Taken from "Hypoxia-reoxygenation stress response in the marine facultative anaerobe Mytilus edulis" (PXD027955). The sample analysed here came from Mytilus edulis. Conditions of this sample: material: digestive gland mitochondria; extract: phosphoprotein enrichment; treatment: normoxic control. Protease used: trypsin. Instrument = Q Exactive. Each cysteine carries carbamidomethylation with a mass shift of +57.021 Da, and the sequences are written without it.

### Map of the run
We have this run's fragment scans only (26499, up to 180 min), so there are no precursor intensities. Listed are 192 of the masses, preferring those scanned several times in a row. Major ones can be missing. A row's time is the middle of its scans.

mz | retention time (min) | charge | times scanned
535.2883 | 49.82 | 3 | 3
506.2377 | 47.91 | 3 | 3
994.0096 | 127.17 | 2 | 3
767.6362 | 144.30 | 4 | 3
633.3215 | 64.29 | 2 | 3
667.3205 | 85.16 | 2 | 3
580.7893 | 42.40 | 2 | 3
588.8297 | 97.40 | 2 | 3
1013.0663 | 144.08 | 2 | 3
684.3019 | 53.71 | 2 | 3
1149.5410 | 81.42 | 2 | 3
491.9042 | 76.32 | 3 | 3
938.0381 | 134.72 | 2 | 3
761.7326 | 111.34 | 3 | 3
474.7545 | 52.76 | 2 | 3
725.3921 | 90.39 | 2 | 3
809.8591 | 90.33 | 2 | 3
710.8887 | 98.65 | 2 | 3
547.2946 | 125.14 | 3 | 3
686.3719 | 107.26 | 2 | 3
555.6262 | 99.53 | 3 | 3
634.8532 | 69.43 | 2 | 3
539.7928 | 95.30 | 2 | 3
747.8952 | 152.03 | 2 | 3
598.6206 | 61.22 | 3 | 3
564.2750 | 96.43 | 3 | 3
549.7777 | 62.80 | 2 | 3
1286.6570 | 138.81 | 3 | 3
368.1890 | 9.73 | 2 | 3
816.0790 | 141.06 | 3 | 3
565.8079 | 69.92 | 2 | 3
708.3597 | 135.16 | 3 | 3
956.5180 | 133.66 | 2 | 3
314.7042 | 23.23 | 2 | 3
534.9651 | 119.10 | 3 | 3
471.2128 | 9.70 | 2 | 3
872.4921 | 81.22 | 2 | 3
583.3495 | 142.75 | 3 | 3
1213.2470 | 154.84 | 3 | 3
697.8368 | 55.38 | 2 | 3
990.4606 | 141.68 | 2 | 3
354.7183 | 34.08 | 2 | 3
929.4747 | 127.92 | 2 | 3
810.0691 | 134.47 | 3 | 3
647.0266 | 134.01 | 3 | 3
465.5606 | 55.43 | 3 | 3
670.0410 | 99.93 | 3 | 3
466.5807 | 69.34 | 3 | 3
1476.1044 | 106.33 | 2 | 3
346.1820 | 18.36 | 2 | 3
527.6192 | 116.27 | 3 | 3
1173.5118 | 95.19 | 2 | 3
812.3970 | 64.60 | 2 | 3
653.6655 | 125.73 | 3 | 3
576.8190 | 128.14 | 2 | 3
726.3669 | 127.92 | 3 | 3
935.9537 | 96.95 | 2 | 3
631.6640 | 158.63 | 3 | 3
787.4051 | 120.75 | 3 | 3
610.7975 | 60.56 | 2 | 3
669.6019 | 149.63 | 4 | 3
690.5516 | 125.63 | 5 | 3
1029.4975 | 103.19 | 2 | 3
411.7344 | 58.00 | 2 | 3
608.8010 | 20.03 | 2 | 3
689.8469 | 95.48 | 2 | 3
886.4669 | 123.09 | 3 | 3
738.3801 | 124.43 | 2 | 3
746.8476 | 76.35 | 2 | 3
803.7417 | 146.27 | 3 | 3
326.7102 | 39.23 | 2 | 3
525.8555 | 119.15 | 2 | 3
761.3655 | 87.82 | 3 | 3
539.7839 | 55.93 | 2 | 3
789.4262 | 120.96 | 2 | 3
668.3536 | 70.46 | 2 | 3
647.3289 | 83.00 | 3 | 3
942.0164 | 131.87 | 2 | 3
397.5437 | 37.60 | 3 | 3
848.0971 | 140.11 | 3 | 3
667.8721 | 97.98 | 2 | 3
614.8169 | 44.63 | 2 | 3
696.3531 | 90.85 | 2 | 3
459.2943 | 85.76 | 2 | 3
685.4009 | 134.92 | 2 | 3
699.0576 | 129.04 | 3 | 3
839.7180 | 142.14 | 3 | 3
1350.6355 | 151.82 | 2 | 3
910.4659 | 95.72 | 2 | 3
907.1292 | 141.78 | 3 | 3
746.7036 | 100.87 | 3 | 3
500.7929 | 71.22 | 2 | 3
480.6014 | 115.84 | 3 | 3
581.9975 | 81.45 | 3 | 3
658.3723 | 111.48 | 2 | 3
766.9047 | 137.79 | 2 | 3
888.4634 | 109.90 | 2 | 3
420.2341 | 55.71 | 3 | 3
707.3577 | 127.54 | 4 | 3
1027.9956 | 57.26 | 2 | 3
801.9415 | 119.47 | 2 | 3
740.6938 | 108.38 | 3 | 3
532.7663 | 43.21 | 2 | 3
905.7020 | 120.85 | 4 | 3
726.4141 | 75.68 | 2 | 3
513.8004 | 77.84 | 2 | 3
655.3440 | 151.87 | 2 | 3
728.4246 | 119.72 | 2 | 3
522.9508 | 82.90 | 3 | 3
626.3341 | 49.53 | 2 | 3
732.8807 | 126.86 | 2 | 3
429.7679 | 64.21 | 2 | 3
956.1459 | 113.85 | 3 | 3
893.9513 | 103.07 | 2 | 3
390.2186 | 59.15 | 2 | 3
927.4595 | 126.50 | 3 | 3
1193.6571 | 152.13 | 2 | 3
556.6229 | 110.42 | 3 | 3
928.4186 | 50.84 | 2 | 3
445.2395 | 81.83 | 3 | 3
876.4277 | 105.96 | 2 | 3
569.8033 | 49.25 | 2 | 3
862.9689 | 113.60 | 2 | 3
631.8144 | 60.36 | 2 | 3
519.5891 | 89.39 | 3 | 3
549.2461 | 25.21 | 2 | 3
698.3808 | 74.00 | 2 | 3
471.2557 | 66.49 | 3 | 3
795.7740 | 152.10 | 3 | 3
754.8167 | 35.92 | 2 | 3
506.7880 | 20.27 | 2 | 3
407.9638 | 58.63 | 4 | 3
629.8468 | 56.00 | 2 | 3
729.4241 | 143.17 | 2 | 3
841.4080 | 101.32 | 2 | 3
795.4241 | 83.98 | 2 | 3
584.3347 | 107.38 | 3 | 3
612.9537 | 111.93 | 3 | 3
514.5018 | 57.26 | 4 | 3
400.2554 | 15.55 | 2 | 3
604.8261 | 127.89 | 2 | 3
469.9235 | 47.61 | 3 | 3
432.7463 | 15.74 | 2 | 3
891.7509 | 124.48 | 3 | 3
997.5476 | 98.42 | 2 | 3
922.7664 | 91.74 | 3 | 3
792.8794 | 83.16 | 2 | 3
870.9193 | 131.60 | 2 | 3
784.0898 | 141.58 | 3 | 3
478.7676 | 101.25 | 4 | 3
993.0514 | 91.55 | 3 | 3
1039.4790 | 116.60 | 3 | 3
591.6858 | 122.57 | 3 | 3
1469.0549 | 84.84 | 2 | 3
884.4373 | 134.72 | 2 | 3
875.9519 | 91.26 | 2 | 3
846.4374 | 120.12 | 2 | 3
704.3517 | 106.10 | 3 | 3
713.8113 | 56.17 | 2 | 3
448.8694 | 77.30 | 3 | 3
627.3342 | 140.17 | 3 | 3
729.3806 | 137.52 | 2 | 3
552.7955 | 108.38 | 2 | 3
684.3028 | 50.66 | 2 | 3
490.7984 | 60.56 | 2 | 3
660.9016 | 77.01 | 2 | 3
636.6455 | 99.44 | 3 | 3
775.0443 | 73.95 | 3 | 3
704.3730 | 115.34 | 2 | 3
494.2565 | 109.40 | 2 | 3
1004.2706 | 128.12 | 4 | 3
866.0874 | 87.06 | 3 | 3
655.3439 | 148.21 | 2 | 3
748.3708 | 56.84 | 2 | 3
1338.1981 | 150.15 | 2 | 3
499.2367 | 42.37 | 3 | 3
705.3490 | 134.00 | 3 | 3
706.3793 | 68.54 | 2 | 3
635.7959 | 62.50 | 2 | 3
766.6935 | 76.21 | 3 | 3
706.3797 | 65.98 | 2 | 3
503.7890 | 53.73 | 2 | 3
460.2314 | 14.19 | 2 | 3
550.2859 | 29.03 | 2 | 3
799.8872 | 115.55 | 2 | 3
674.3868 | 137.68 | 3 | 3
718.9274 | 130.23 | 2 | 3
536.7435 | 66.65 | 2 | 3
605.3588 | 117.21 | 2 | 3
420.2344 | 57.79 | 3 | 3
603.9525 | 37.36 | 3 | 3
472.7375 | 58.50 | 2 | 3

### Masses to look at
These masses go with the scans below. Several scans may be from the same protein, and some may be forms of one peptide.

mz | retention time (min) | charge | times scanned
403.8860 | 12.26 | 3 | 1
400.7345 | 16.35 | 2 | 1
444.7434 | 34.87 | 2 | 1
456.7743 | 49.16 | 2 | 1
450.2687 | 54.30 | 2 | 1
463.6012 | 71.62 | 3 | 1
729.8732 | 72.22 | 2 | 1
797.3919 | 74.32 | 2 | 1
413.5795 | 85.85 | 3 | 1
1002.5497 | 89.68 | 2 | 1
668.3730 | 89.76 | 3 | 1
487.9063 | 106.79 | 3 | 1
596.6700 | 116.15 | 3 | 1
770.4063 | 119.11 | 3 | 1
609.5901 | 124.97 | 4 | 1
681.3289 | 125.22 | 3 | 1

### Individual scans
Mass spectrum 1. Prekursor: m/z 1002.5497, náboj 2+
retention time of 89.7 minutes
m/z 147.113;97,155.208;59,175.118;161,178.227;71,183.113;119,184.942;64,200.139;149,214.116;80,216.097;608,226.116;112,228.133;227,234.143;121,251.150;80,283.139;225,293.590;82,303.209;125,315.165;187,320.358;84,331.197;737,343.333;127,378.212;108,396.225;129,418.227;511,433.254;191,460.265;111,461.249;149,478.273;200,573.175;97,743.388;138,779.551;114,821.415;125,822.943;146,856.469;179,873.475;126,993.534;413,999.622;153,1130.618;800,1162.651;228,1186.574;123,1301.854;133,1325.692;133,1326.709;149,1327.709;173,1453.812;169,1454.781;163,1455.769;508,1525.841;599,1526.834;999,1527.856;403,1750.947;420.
Identified fragments:
- 147.113: y1
- 234.143: y2
- 331.197: y3
- 418.227: y4
- 821.415: y8
- 1130.618: y11
- 1526.834: y15
- 228.133: b2
- 478.273: b4
- 460.265: b4-H2O
- 461.249: b4-NH3
- 743.388: b7-H2O
- 856.469: b8-H2O
- 200.139: a2
- 993.534: precursor-H2O++
- 214.116: int(VN)
- 251.150: int(IH)
Putative IDs:
1) QVIHPGQ[Deamidated]IPIVNAAFSPSK - 0.80
2) QVIHPGQIPIVNAAFSPSK selected as M+1 - 0.10
Deamidation and a 13C precursor both add about 1 Da.

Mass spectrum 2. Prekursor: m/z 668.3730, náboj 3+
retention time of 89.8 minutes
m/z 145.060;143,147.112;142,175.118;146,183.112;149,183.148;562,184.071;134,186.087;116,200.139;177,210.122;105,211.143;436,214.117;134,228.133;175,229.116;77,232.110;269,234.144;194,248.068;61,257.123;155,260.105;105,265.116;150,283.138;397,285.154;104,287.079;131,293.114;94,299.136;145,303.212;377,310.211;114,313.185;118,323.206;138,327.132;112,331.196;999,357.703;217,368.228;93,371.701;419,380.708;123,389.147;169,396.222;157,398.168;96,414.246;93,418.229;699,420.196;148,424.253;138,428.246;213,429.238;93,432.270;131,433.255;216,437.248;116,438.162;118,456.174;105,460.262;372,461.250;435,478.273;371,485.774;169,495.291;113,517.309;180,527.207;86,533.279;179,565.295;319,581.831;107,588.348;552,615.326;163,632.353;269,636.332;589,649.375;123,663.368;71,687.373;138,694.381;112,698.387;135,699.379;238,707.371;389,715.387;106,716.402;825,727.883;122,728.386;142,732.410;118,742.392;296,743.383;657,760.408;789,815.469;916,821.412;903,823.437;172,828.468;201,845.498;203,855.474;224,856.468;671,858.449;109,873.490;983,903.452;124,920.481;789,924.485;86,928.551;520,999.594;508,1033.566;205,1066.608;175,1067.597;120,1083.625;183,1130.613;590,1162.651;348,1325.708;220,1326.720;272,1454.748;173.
Identified fragments:
- 147.112: y1
- 234.144: y2
- 331.196: y3
- 418.229: y4
- 565.295: y5
- 636.332: y6
- 707.371: y7
- 821.412: y8
- 920.481: y9
- 1033.566: y10
- 1130.613: y11
- 228.133: b2
- 478.273: b4
- 632.353: b6
- 760.408: b7
- 380.708: b7++
- 873.490: b8
- 437.248: b8++
- 485.774: b9++
- 1083.625: b10
- 313.185: y3-H2O
- 903.452: y9-NH3
- 823.437: y16-NH3++
- 210.122: b2-H2O
- 323.206: b3-H2O
- 460.262: b4-H2O
- 461.250: b4-NH3
- 615.326: b6-NH3
- 742.392: b7-H2O
- 743.383: b7-NH3
- 371.701: b7-H2O++
- 855.474: b8-H2O
- 856.468: b8-NH3
- 428.246: b8-H2O++
- 1066.608: b10-NH3
- 200.139: a2
- 732.410: a7
- 845.498: a8
- 183.148: int(IP-CO)
- 186.087: int(GQ)
- 211.143: int(IP)
- 214.117: int(VN)
- 257.123: int(NAA)
- 283.138: int(PGQ)
- 285.154: int(VNA)
- 310.211: int(PIV)
- 396.222: int(PGQI)
- 420.196: int(HPGQ)
- 424.253: int(PIVN)
- 495.291: int(PIVNA)
Putative IDs:
1) QVIHPGQIPIVNAAFSPSK - 0.99

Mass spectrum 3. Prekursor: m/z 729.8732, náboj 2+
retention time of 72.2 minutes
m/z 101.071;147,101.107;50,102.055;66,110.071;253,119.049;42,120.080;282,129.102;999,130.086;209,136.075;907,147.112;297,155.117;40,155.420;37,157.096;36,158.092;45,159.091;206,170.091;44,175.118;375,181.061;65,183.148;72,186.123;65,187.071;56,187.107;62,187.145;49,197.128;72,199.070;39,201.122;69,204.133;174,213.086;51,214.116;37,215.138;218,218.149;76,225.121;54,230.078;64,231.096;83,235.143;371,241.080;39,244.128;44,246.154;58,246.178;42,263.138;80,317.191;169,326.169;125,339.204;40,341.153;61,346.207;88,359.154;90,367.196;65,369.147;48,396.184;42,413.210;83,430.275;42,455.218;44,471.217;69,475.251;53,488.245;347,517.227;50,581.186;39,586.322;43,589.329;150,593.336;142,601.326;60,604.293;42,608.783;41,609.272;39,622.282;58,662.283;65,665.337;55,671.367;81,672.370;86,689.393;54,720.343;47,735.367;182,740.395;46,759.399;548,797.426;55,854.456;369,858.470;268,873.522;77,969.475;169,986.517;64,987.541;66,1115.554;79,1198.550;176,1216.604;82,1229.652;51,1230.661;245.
Identified fragments:
- 175.118: y1
- 488.245: y4
- 601.326: y5
- 672.370: y6
- 759.399: y7
- 858.470: y8
- 986.517: y9
- 1115.554: y10
- 1216.604: y11
- 158.092: y1-NH3
- 471.217: y4-NH3
- 225.121: b2-H2O
- 326.169: b3-H2O
- 455.218: b4-H2O
- 102.055: a1
- 215.138: a2
- 359.154: int(TEQ)
- 101.071: Q immonium
Putative IDs:
1) EITEQVSALPTDR - 0.99

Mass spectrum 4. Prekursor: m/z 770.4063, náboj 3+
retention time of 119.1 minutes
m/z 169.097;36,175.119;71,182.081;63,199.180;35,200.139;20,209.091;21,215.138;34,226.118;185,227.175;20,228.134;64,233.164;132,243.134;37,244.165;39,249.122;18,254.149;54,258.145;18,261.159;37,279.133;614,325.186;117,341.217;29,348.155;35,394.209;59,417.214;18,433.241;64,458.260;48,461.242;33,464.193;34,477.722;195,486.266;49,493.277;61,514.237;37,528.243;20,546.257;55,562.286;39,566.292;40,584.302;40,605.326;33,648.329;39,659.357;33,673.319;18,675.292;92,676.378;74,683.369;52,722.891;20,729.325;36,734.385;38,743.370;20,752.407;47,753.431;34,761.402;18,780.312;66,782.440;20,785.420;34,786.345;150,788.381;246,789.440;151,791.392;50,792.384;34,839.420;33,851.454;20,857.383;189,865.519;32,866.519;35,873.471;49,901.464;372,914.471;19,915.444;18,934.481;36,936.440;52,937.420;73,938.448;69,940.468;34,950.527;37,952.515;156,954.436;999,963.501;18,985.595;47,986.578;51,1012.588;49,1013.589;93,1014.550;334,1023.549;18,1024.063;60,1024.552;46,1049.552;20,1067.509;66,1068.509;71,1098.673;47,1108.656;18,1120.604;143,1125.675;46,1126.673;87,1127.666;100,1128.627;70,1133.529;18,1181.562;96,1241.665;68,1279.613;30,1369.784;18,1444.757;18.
Identified fragments:
- 175.119: y1
- 514.237: y4
- 729.325: y6
- 786.345: y7
- 857.383: y8
- 954.436: y9
- 477.722: y9++
- 1181.562: y11
- 788.381: b7
- 901.464: b8
- 1014.550: b9
- 1241.665: b11
- 873.471: a8
- 226.118: int(PAG)
- 254.149: int(PGV)
- 325.186: int(NIP)
- 341.217: int(LLN)
- 417.214: int(PGVY)
- 528.243: int(PAGSQS)
- 546.257: int(PGVYE)
Putative IDs:
1) IPGVYEEILLNIPAGSQSHDR selected as M+1 - 0.98

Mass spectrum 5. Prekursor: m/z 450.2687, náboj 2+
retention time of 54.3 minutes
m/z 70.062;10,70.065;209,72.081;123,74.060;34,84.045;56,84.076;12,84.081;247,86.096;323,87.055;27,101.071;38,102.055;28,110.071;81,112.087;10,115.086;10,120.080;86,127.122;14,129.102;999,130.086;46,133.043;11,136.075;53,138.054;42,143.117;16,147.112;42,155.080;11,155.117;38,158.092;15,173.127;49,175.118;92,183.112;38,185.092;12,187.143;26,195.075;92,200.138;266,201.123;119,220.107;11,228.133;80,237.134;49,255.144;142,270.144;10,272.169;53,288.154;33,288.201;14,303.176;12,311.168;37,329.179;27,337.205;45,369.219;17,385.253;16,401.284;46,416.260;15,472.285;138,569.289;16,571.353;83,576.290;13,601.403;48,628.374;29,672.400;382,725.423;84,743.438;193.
Identified fragments:
- 175.118: y1
- 272.169: y2
- 571.353: y5
- 329.179: b3
- 628.374: b6
- 725.423: b7
- 158.092: y1-NH3
- 255.144: y2-NH3
- 311.168: b3-H2O
- 70.065: P immonium
- 72.081: V immonium
- 84.045: E-H2O immonium
- 84.081: K-NH3 immonium
- 86.096: L/I immonium
- 102.055: E immonium
- 112.087: R-NH3 immonium
Putative IDs:
1) KEAIVSPR - 0.70

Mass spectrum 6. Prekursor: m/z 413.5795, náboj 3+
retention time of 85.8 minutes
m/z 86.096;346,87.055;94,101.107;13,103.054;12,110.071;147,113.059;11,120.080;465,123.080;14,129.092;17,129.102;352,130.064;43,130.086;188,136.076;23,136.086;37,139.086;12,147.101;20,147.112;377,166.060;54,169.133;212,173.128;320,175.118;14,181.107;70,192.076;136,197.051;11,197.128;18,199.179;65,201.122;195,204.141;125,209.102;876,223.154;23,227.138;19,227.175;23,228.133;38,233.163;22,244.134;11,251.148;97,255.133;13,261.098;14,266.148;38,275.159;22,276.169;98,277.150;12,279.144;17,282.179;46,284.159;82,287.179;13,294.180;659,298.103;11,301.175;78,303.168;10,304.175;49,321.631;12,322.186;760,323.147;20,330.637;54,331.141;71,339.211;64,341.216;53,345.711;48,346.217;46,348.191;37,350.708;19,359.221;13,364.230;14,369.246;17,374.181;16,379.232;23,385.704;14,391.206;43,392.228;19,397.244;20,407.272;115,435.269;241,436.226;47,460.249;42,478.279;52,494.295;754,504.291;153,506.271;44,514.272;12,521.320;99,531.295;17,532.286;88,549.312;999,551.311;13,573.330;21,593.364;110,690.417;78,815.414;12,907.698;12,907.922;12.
Identified fragments:
- 147.112: y1
- 294.180: y2
- 494.295: y4
- 593.364: y5
- 690.417: y6
- 345.711: y6++
- 209.102: b2
- 322.186: b3
- 435.269: b4
- 549.312: b5
- 275.159: b5++
- 129.102: y1-H2O
- 130.086: y1-NH3
- 276.169: y2-H2O
- 277.150: y2-NH3
- 304.175: b3-H2O
- 532.286: b5-NH3
- 181.107: a2
- 407.272: a4
- 521.320: a5
- 169.133: int(PV-CO)
- 173.128: int(SL-CO)
- 197.128: int(PV)
- 199.179: int(LI-CO)
- 201.122: int(SL)
- 223.154: int(HL-CO)
- 227.175: int(LI)
- 228.133: int(IN)
- 251.148: int(HL)
- 266.148: int(PVS-H2O)
- 284.159: int(PVS)
- 341.216: int(LIN)
- 348.191: int(SLF)
- 364.230: int(HLI)
- 397.244: int(PVSL)
- 86.096: L/I immonium
- 87.055: N immonium
- 101.107: K immonium
- 110.071: H immonium
- 120.080: F immonium
Putative IDs:
1) AHLINPVSLFK - 0.99

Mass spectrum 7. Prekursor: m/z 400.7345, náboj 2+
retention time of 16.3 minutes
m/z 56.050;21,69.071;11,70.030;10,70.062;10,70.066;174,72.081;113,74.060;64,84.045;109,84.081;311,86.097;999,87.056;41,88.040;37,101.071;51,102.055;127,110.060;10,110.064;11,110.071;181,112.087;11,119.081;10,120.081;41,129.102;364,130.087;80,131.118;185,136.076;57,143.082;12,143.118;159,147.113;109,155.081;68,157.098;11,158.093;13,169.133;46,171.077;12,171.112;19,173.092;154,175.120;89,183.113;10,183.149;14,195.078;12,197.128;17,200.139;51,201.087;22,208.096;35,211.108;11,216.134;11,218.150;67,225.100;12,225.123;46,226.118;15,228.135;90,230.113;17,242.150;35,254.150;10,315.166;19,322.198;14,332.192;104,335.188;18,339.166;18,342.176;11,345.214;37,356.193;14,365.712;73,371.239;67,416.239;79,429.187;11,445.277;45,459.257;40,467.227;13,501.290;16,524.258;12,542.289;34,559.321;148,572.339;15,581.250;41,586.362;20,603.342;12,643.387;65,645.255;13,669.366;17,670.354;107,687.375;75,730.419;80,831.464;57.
Identified fragments:
- 147.113: y1
- 218.150: y2
- 332.192: y3
- 445.277: y4
- 559.321: y5
- 687.375: y6
- 242.150: b2
- 356.193: b3
- 129.102: y1-H2O
- 130.087: y1-NH3
- 200.139: y2-H2O
- 315.166: y3-NH3
- 542.289: y5-NH3
- 670.354: y6-NH3
- 225.123: b2-NH3
- 339.166: b3-NH3
- 342.176: int(NLN)
- 84.045: Q-NH3 immonium
- 84.081: K-NH3 immonium
- 86.097: L/I immonium
- 87.056: N immonium
- 101.071: Q immonium
Putative IDs:
1) LQNLNAK - 0.98

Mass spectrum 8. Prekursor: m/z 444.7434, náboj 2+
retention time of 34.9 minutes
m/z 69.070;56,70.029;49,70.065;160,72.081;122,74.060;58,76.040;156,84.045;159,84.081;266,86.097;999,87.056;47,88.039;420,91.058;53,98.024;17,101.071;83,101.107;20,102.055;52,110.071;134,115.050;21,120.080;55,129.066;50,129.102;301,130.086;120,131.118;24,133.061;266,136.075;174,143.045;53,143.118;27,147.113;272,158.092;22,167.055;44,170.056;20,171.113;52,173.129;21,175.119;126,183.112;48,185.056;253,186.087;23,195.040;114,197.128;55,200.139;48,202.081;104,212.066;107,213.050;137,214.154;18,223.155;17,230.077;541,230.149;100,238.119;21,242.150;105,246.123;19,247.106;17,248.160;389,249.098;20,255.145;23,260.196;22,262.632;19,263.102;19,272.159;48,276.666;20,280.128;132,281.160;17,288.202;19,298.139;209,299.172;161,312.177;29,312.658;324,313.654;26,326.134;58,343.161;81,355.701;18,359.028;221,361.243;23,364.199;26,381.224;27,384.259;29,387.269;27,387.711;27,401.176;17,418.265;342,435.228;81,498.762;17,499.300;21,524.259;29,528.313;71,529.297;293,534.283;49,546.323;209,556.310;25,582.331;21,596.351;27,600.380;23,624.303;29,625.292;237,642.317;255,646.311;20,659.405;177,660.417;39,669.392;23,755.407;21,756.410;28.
Identified fragments:
- 147.113: y1
- 248.160: y2
- 361.243: y3
- 418.265: y4
- 546.323: y5
- 659.405: y6
- 230.077: b2
- 343.161: b3
- 129.102: y1-H2O
- 130.086: y1-NH3
- 230.149: y2-H2O
- 528.313: y5-H2O
- 529.297: y5-NH3
- 212.066: b2-H2O
- 213.050: b2-NH3
- 326.134: b3-NH3
- 624.303: b6-NH3
- 88.039: a1
- 202.081: a2
- 143.118: int(GI-CO)
- 158.092: int(QG-CO)
- 171.113: int(GI)
- 186.087: int(QG)
- 214.154: int(IQ-CO)
- 242.150: int(IQ)
- 272.159: int(GIT)
- 299.172: int(IQG)
- 74.060: T immonium
- 84.045: Q-NH3 immonium
- 84.081: K-NH3 immonium
- 86.097: L/I immonium
- 87.056: N immonium
- 101.071: Q immonium
- 101.107: K immonium
Putative IDs:
1) DNIQGITK - 0.90

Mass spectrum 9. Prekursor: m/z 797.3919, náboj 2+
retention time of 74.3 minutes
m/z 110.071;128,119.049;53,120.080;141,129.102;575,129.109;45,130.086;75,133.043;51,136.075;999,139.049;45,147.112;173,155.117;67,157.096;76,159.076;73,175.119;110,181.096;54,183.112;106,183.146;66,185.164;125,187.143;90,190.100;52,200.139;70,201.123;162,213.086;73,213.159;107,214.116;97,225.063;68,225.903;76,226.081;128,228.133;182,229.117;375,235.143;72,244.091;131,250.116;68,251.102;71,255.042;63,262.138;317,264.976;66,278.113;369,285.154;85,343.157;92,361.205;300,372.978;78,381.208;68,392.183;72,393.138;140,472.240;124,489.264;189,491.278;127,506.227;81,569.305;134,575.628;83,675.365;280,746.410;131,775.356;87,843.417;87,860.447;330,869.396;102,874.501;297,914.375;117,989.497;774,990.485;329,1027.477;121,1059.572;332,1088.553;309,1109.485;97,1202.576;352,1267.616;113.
Identified fragments:
- 147.112: y1
- 262.138: y2
- 361.205: y3
- 489.264: y4
- 675.365: y6
- 746.410: y7
- 860.447: y8
- 989.497: y9
- 1088.553: y10
- 229.117: b2
- 392.183: b3
- 506.227: b4
- 129.102: y1-H2O
- 130.086: y1-NH3
- 472.240: y4-NH3
- 843.417: y8-NH3
- 201.123: a2
- 159.076: int(AS)
- 200.139: int(VQ-CO)
- 214.116: int(NV)
- 226.081: int(EN-H2O)
- 228.133: int(VQ)
- 244.091: int(EN)
- 250.116: int(YN-CO)
- 278.113: int(YN)
- 343.157: int(NVE)
- 393.138: int(DYN)
- 136.075: Y immonium
Putative IDs:
1) IDYNVENASVQVDK - 0.99

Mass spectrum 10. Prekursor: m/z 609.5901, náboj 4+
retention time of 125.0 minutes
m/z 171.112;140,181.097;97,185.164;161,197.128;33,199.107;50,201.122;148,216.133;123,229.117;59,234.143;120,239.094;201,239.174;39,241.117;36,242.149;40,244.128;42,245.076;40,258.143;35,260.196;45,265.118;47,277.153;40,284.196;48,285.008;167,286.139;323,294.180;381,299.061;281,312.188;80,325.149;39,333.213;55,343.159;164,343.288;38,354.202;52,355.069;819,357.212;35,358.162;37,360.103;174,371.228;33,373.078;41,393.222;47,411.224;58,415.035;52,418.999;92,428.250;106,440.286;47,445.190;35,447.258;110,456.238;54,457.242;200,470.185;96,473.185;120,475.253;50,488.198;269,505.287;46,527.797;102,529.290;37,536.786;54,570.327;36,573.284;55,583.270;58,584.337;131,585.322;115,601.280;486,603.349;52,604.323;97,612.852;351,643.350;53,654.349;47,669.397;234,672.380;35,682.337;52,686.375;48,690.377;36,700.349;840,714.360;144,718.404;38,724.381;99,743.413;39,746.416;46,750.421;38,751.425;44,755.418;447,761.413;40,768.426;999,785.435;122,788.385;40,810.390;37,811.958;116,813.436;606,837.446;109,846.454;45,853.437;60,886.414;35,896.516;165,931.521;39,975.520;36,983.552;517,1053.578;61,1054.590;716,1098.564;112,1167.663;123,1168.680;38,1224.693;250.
Identified fragments:
- 294.180: y2
- 457.242: y3
- 570.327: y4
- 768.426: y6
- 896.516: y7
- 1054.590: y9
- 527.797: y9++
- 1167.663: y10
- 584.337: y10++
- 1224.693: y11
- 612.852: y11++
- 669.397: y12++
- 755.418: y14++
- 811.958: y15++
- 585.322: b5
- 700.349: b6
- 813.436: b7
- 1098.564: b10
- 277.153: y2-NH3
- 654.349: y5-NH3
- 750.421: y6-H2O
- 746.416: y14-H2O++
- 682.337: b6-H2O
- 761.413: b15-H2O++
- 185.164: a2
- 785.435: a7
- 171.112: int(LG)
- 181.097: int(PT-H2O)
- 199.107: int(PT)
- 201.122: int(DI-CO)
- 216.133: int(SK)
- 229.117: int(DI)
- 242.149: int(GLA)
- 244.128: int(KD)
- 245.076: int(DE)
- 284.196: int(ILG)
- 286.139: int(LGD)
- 312.188: int(PTL)
- 343.159: int(GDLG)
- 357.212: int(LKD)
- 358.162: int(EDI)
- 360.103: int(DED)
- 440.286: int(KPTL)
- 473.185: int(DEDI)
- 475.253: int(PTLY)
- 488.198: int(KDED)
Putative IDs:
1) VLKDEDILGDLGLASKPTLYFK - 0.99

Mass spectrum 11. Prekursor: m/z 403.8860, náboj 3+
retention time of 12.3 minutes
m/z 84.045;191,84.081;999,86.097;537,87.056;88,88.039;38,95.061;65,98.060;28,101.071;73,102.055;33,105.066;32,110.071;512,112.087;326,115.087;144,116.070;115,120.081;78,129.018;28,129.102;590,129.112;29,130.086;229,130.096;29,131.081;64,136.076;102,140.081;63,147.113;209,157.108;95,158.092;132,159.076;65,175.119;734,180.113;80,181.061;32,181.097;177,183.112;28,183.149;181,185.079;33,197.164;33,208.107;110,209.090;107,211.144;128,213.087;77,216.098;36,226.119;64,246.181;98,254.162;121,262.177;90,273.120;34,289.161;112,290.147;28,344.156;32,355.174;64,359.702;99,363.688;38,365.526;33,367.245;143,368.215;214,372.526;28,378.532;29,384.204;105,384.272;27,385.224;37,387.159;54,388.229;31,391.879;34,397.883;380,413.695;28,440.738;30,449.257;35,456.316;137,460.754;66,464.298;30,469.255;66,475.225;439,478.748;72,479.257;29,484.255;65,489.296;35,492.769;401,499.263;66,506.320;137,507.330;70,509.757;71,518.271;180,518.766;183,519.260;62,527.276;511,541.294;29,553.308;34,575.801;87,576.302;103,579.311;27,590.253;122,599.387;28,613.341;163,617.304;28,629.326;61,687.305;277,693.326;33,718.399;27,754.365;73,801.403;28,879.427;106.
Identified fragments:
- 175.119: y1
- 290.147: y2
- 475.225: y4
- 590.253: y5
- 687.305: y6
- 344.156: y6++
- 478.748: y8++
- 527.276: y9++
- 254.162: b2
- 367.245: b3
- 262.177: b4++
- 368.215: b6++
- 460.754: b8++
- 518.271: b9++
- 157.108: y1-H2O
- 158.092: y1-NH3
- 273.120: y2-NH3
- 387.159: y3-NH3
- 413.695: y7-NH3++
- 518.766: y9-NH3++
- 506.320: b4-NH3
- 718.399: b6-NH3
- 359.702: b6-NH3++
- 509.757: b9-NH3++
- 129.112: a1
- 397.883: precursor-H2O+++
- 464.298: int(PLRP)
- 86.097: L/I immonium
- 87.056: N immonium
- 88.039: D immonium
- 112.087: R-NH3 immonium
Putative IDs:
1) RPLRPDANDR - 0.99

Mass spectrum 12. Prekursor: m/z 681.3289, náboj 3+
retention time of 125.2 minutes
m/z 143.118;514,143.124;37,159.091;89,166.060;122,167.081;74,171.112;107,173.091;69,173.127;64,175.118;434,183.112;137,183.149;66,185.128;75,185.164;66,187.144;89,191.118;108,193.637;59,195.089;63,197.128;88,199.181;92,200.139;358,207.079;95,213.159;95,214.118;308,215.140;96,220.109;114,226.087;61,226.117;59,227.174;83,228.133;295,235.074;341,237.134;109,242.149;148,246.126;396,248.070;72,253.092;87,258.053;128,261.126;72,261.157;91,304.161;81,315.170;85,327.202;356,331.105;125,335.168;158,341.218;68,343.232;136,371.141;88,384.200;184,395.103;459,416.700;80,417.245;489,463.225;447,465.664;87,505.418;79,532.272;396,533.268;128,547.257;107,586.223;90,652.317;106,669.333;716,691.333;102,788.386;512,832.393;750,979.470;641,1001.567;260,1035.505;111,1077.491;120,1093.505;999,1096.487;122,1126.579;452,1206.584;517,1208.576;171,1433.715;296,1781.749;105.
Identified fragments:
- 175.118: y1
- 304.161: y2
- 417.245: y3
- 532.272: y4
- 669.333: y5
- 335.168: y5++
- 832.393: y6
- 416.700: y6++
- 979.470: y7
- 1093.505: y8
- 547.257: y8++
- 1206.584: y9
- 1433.715: y11
- 235.074: b2
- 395.103: b3
- 1208.576: b10
- 331.105: b3-CH4SO
- 207.079: a2
- 185.164: int(IV-CO)
- 199.181: int(LL-CO)
- 200.139: int(NL-CO)
- 213.159: int(IV)
- 214.118: int(VN)
- 227.174: int(LL)
- 228.133: int(NL)
- 248.070: int(SC)
- 253.092: int(HD)
- 327.202: int(IVN)
- 341.218: int(NLL)
Putative IDs:
1) M[Oxidation]SCIVNLLNFYHDIER selected as M+2 - 0.99

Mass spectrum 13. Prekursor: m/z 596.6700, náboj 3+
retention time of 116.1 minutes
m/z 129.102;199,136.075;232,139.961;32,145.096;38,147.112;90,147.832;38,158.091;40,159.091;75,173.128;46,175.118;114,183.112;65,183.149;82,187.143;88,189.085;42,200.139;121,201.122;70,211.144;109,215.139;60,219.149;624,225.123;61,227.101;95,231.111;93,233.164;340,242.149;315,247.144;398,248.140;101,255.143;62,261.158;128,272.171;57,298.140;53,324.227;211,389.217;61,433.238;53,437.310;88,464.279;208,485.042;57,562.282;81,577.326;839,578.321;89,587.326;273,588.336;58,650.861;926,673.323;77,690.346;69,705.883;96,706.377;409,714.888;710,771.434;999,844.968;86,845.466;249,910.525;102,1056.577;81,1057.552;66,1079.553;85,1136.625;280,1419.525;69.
Identified fragments:
- 175.118: y1
- 272.171: y2
- 587.326: y5
- 464.279: y8++
- 577.326: y10++
- 650.861: y11++
- 714.888: y12++
- 771.434: y13++
- 844.968: y14++
- 247.144: b2
- 158.091: y1-NH3
- 255.143: y2-NH3
- 910.525: y8-NH3
- 1136.625: y10-NH3
- 705.883: y12-H2O++
- 706.377: y12-NH3++
- 219.149: a2
- 227.101: int(PE)
- 233.164: int(FL-CO)
- 242.149: int(LQ)
- 261.158: int(FL)
- 298.140: int(PEA)
- 389.217: int(FLQ)
Putative IDs:
1) VFLQFPEALRPAFPR - 0.99

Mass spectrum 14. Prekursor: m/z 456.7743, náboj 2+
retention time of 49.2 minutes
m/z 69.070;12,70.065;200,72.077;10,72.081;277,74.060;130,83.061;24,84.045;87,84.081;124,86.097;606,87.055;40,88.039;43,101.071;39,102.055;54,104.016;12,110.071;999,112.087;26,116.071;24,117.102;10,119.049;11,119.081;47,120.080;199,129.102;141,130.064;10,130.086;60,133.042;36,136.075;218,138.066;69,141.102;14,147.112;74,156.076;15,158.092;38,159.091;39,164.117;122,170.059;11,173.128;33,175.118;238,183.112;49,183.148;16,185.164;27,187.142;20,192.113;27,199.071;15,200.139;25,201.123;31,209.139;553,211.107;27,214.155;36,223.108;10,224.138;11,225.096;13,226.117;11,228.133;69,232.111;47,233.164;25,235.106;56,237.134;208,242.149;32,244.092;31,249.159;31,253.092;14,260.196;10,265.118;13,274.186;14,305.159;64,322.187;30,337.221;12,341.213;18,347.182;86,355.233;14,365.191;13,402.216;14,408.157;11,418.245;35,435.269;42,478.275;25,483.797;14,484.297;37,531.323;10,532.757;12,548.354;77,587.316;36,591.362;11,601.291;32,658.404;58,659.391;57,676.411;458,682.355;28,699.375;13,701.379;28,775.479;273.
Identified fragments:
- 175.118: y1
- 322.187: y2
- 435.269: y3
- 548.354: y4
- 676.411: y5
- 775.479: y6
- 237.134: b2
- 365.191: b3
- 478.275: b4
- 591.362: b5
- 158.092: y1-NH3
- 305.159: y2-NH3
- 418.245: y3-NH3
- 531.323: y4-NH3
- 659.391: y5-NH3
- 347.182: b3-H2O
- 209.139: a2
- 200.139: int(VQ-CO)
- 214.155: int(QI-CO)
- 228.133: int(VQ)
- 242.149: int(QI)
- 355.233: int(QIL)
- 72.081: V immonium
- 84.045: Q-NH3 immonium
- 86.097: L/I immonium
- 101.071: Q immonium
- 110.071: H immonium
- 112.087: R-NH3 immonium
- 120.080: F immonium
Putative IDs:
1) HVQILFR - 0.99

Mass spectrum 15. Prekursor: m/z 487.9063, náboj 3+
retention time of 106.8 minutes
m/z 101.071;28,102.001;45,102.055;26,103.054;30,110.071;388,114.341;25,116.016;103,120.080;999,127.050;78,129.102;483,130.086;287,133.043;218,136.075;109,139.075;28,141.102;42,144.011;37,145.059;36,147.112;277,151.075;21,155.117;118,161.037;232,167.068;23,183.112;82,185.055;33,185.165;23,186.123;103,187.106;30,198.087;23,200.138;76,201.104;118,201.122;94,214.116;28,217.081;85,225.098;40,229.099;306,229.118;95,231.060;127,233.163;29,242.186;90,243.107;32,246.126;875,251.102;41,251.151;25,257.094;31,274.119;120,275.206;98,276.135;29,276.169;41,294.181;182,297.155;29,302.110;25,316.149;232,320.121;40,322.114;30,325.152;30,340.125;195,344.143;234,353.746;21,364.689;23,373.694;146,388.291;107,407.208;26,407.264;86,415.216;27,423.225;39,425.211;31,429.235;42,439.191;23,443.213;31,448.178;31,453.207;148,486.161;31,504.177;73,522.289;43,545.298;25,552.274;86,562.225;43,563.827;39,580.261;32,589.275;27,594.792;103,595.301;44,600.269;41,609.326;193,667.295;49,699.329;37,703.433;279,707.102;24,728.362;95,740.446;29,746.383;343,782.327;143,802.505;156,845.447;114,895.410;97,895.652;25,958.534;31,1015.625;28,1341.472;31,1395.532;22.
Identified fragments:
- 147.112: y1
- 294.181: y2
- 407.264: y3
- 522.289: y4
- 609.326: y5
- 746.383: y6
- 373.694: y6++
- 845.447: y7
- 423.225: y7++
- 958.534: y8
- 594.792: y10++
- 274.119: b2
- 504.177: b4
- 129.102: y1-H2O
- 130.086: y1-NH3
- 276.169: y2-H2O
- 728.362: y6-H2O
- 364.689: y6-H2O++
- 486.161: b4-H2O
- 133.043: a1
- 246.126: a2
- 201.122: int(ID-CO)
- 225.098: int(HS)
- 229.118: int(ID)
- 231.060: int(DD)
- 316.149: int(SDL)
- 322.114: int(HSD-H2O)
- 340.125: int(HSD)
- 344.143: int(IDD)
- 439.191: int(VHSD)
- 443.213: int(DDLV)
- 453.207: int(HSDL)
- 110.071: H immonium
- 120.080: F immonium
Putative IDs:
1) CIDDLVHSDLFK - 0.99
Further peaks fit a co-eluting peptide: DGFQNVVSEVLKK, charge 3, m/z 488.27; its peaks: y2 275.206, b3 320.121, y3 388.291, b4 448.178, b5 562.225, y6 703.433, y7 802.505

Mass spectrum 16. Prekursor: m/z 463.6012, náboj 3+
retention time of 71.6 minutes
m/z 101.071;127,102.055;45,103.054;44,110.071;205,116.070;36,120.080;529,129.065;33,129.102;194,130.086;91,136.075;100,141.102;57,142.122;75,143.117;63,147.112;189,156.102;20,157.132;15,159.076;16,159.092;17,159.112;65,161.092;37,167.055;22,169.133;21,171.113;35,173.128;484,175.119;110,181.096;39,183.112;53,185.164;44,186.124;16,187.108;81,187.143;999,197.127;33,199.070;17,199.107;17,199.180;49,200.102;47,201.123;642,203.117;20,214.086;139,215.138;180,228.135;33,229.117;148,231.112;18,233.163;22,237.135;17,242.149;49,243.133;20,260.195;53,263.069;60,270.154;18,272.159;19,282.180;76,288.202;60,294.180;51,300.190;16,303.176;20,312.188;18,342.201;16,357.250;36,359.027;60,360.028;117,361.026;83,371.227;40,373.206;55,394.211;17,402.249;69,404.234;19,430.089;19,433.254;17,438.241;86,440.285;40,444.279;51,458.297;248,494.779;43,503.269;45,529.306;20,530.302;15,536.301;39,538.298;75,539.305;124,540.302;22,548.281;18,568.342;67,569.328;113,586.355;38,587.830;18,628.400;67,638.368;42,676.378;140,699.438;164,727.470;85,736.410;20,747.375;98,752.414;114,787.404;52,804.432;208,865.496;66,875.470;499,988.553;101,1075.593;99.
Identified fragments:
- 147.112: y1
- 373.206: y3
- 187.108: y3++
- 529.306: y4
- 676.378: y5
- 804.432: y6
- 875.470: y7
- 438.241: y7++
- 988.553: y8
- 494.779: y8++
- 1075.593: y9
- 538.298: y9++
- 587.830: y10++
- 215.138: b2
- 129.102: y1-H2O
- 130.086: y1-NH3
- 787.404: y6-NH3
- 394.211: y6-NH3++
- 197.127: b2-H2O
- 187.143: a2
- 272.159: int(SIA)
- 282.180: int(IVS-H2O)
- 300.190: int(IVS)
- 371.227: int(VSIA)
- 503.269: int(AQFR)
- 101.071: Q immonium
- 102.055: E immonium
- 120.080: F immonium
Putative IDs:
1) TIVSIAQFRPEK - 0.99

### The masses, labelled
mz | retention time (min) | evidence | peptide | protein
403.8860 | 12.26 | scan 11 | RPLRPDANDR | DOCK1 (A0A8S3Q3G7)
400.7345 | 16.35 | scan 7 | LQNLNAK | very-long-chain enoyl-CoA reductase (A0A8S3R6L9)
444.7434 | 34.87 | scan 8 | DNIQGITK | -
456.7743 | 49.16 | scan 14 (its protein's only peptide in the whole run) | HVQILFR | ACP6 (A0A8S3SM56) (rests on one peptide)
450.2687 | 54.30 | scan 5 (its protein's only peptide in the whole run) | KEAIVSPR (uncertain) | DDE Tnp4 domain-containing protein (A0A8S3TLJ7), if the peptide is right (rests on one peptide)
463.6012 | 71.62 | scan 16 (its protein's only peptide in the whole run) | TIVSIAQFRPEK | GDP-Man:Man(3)GlcNAc(2)-PP-Dol alpha-1,2-mannosyltransferase (A0A8S3S631) (rests on one peptide)
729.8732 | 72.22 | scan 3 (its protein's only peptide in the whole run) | EITEQVSALPTDR | RING-type domain-containing protein (A0A8S3PR88) (rests on one peptide)
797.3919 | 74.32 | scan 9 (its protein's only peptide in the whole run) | IDYNVENASVQVDK | STX16 (A0A8S3TKP5) (rests on one peptide)
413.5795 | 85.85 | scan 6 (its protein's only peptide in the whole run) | AHLINPVSLFK | Major facilitator superfamily domain-containing protein 10 (A0A8S3R271) (rests on one peptide)
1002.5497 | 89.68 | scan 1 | QVIHPGQ[Deamidated]IPIVNAAFSPSK (uncertain) | Citramalyl-CoA lyase, mitochondrial (A0A8S3US95)
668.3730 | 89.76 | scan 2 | QVIHPGQIPIVNAAFSPSK | Citramalyl-CoA lyase, mitochondrial (A0A8S3US95)
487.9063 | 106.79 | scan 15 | CIDDLVHSDLFK | DOCK1 (A0A8S3Q3G7)
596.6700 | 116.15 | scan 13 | VFLQFPEALRPAFPR | AP3D (A0A8S3S041)
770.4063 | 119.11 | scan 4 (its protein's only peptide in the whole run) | IPGVYEEILLNIPAGSQSHDR selected as M+1 | DNAJA3 (A0A8S3PYN7) (rests on one peptide)
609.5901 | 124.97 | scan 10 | VLKDEDILGDLGLASKPTLYFK | very-long-chain enoyl-CoA reductase (A0A8S3R6L9)
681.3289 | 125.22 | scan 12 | M[Oxidation]SCIVNLLNFYHDIER selected as M+2 | DOCK1 (A0A8S3Q3G7)

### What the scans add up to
- Scans 7 and 10: 2 peptides of very-long-chain enoyl-CoA reductase (MEDL_17053, A0A8S3R6L9). These scans cover residues 17-23 and 55-76 of its 304 residues.
- Scans 11, 12 and 15: 3 peptides of DOCK1 (MEDL_5151, A0A8S3Q3G7). These scans cover residues 198-209, 561-576 and 1059-1068 of its 1163 residues.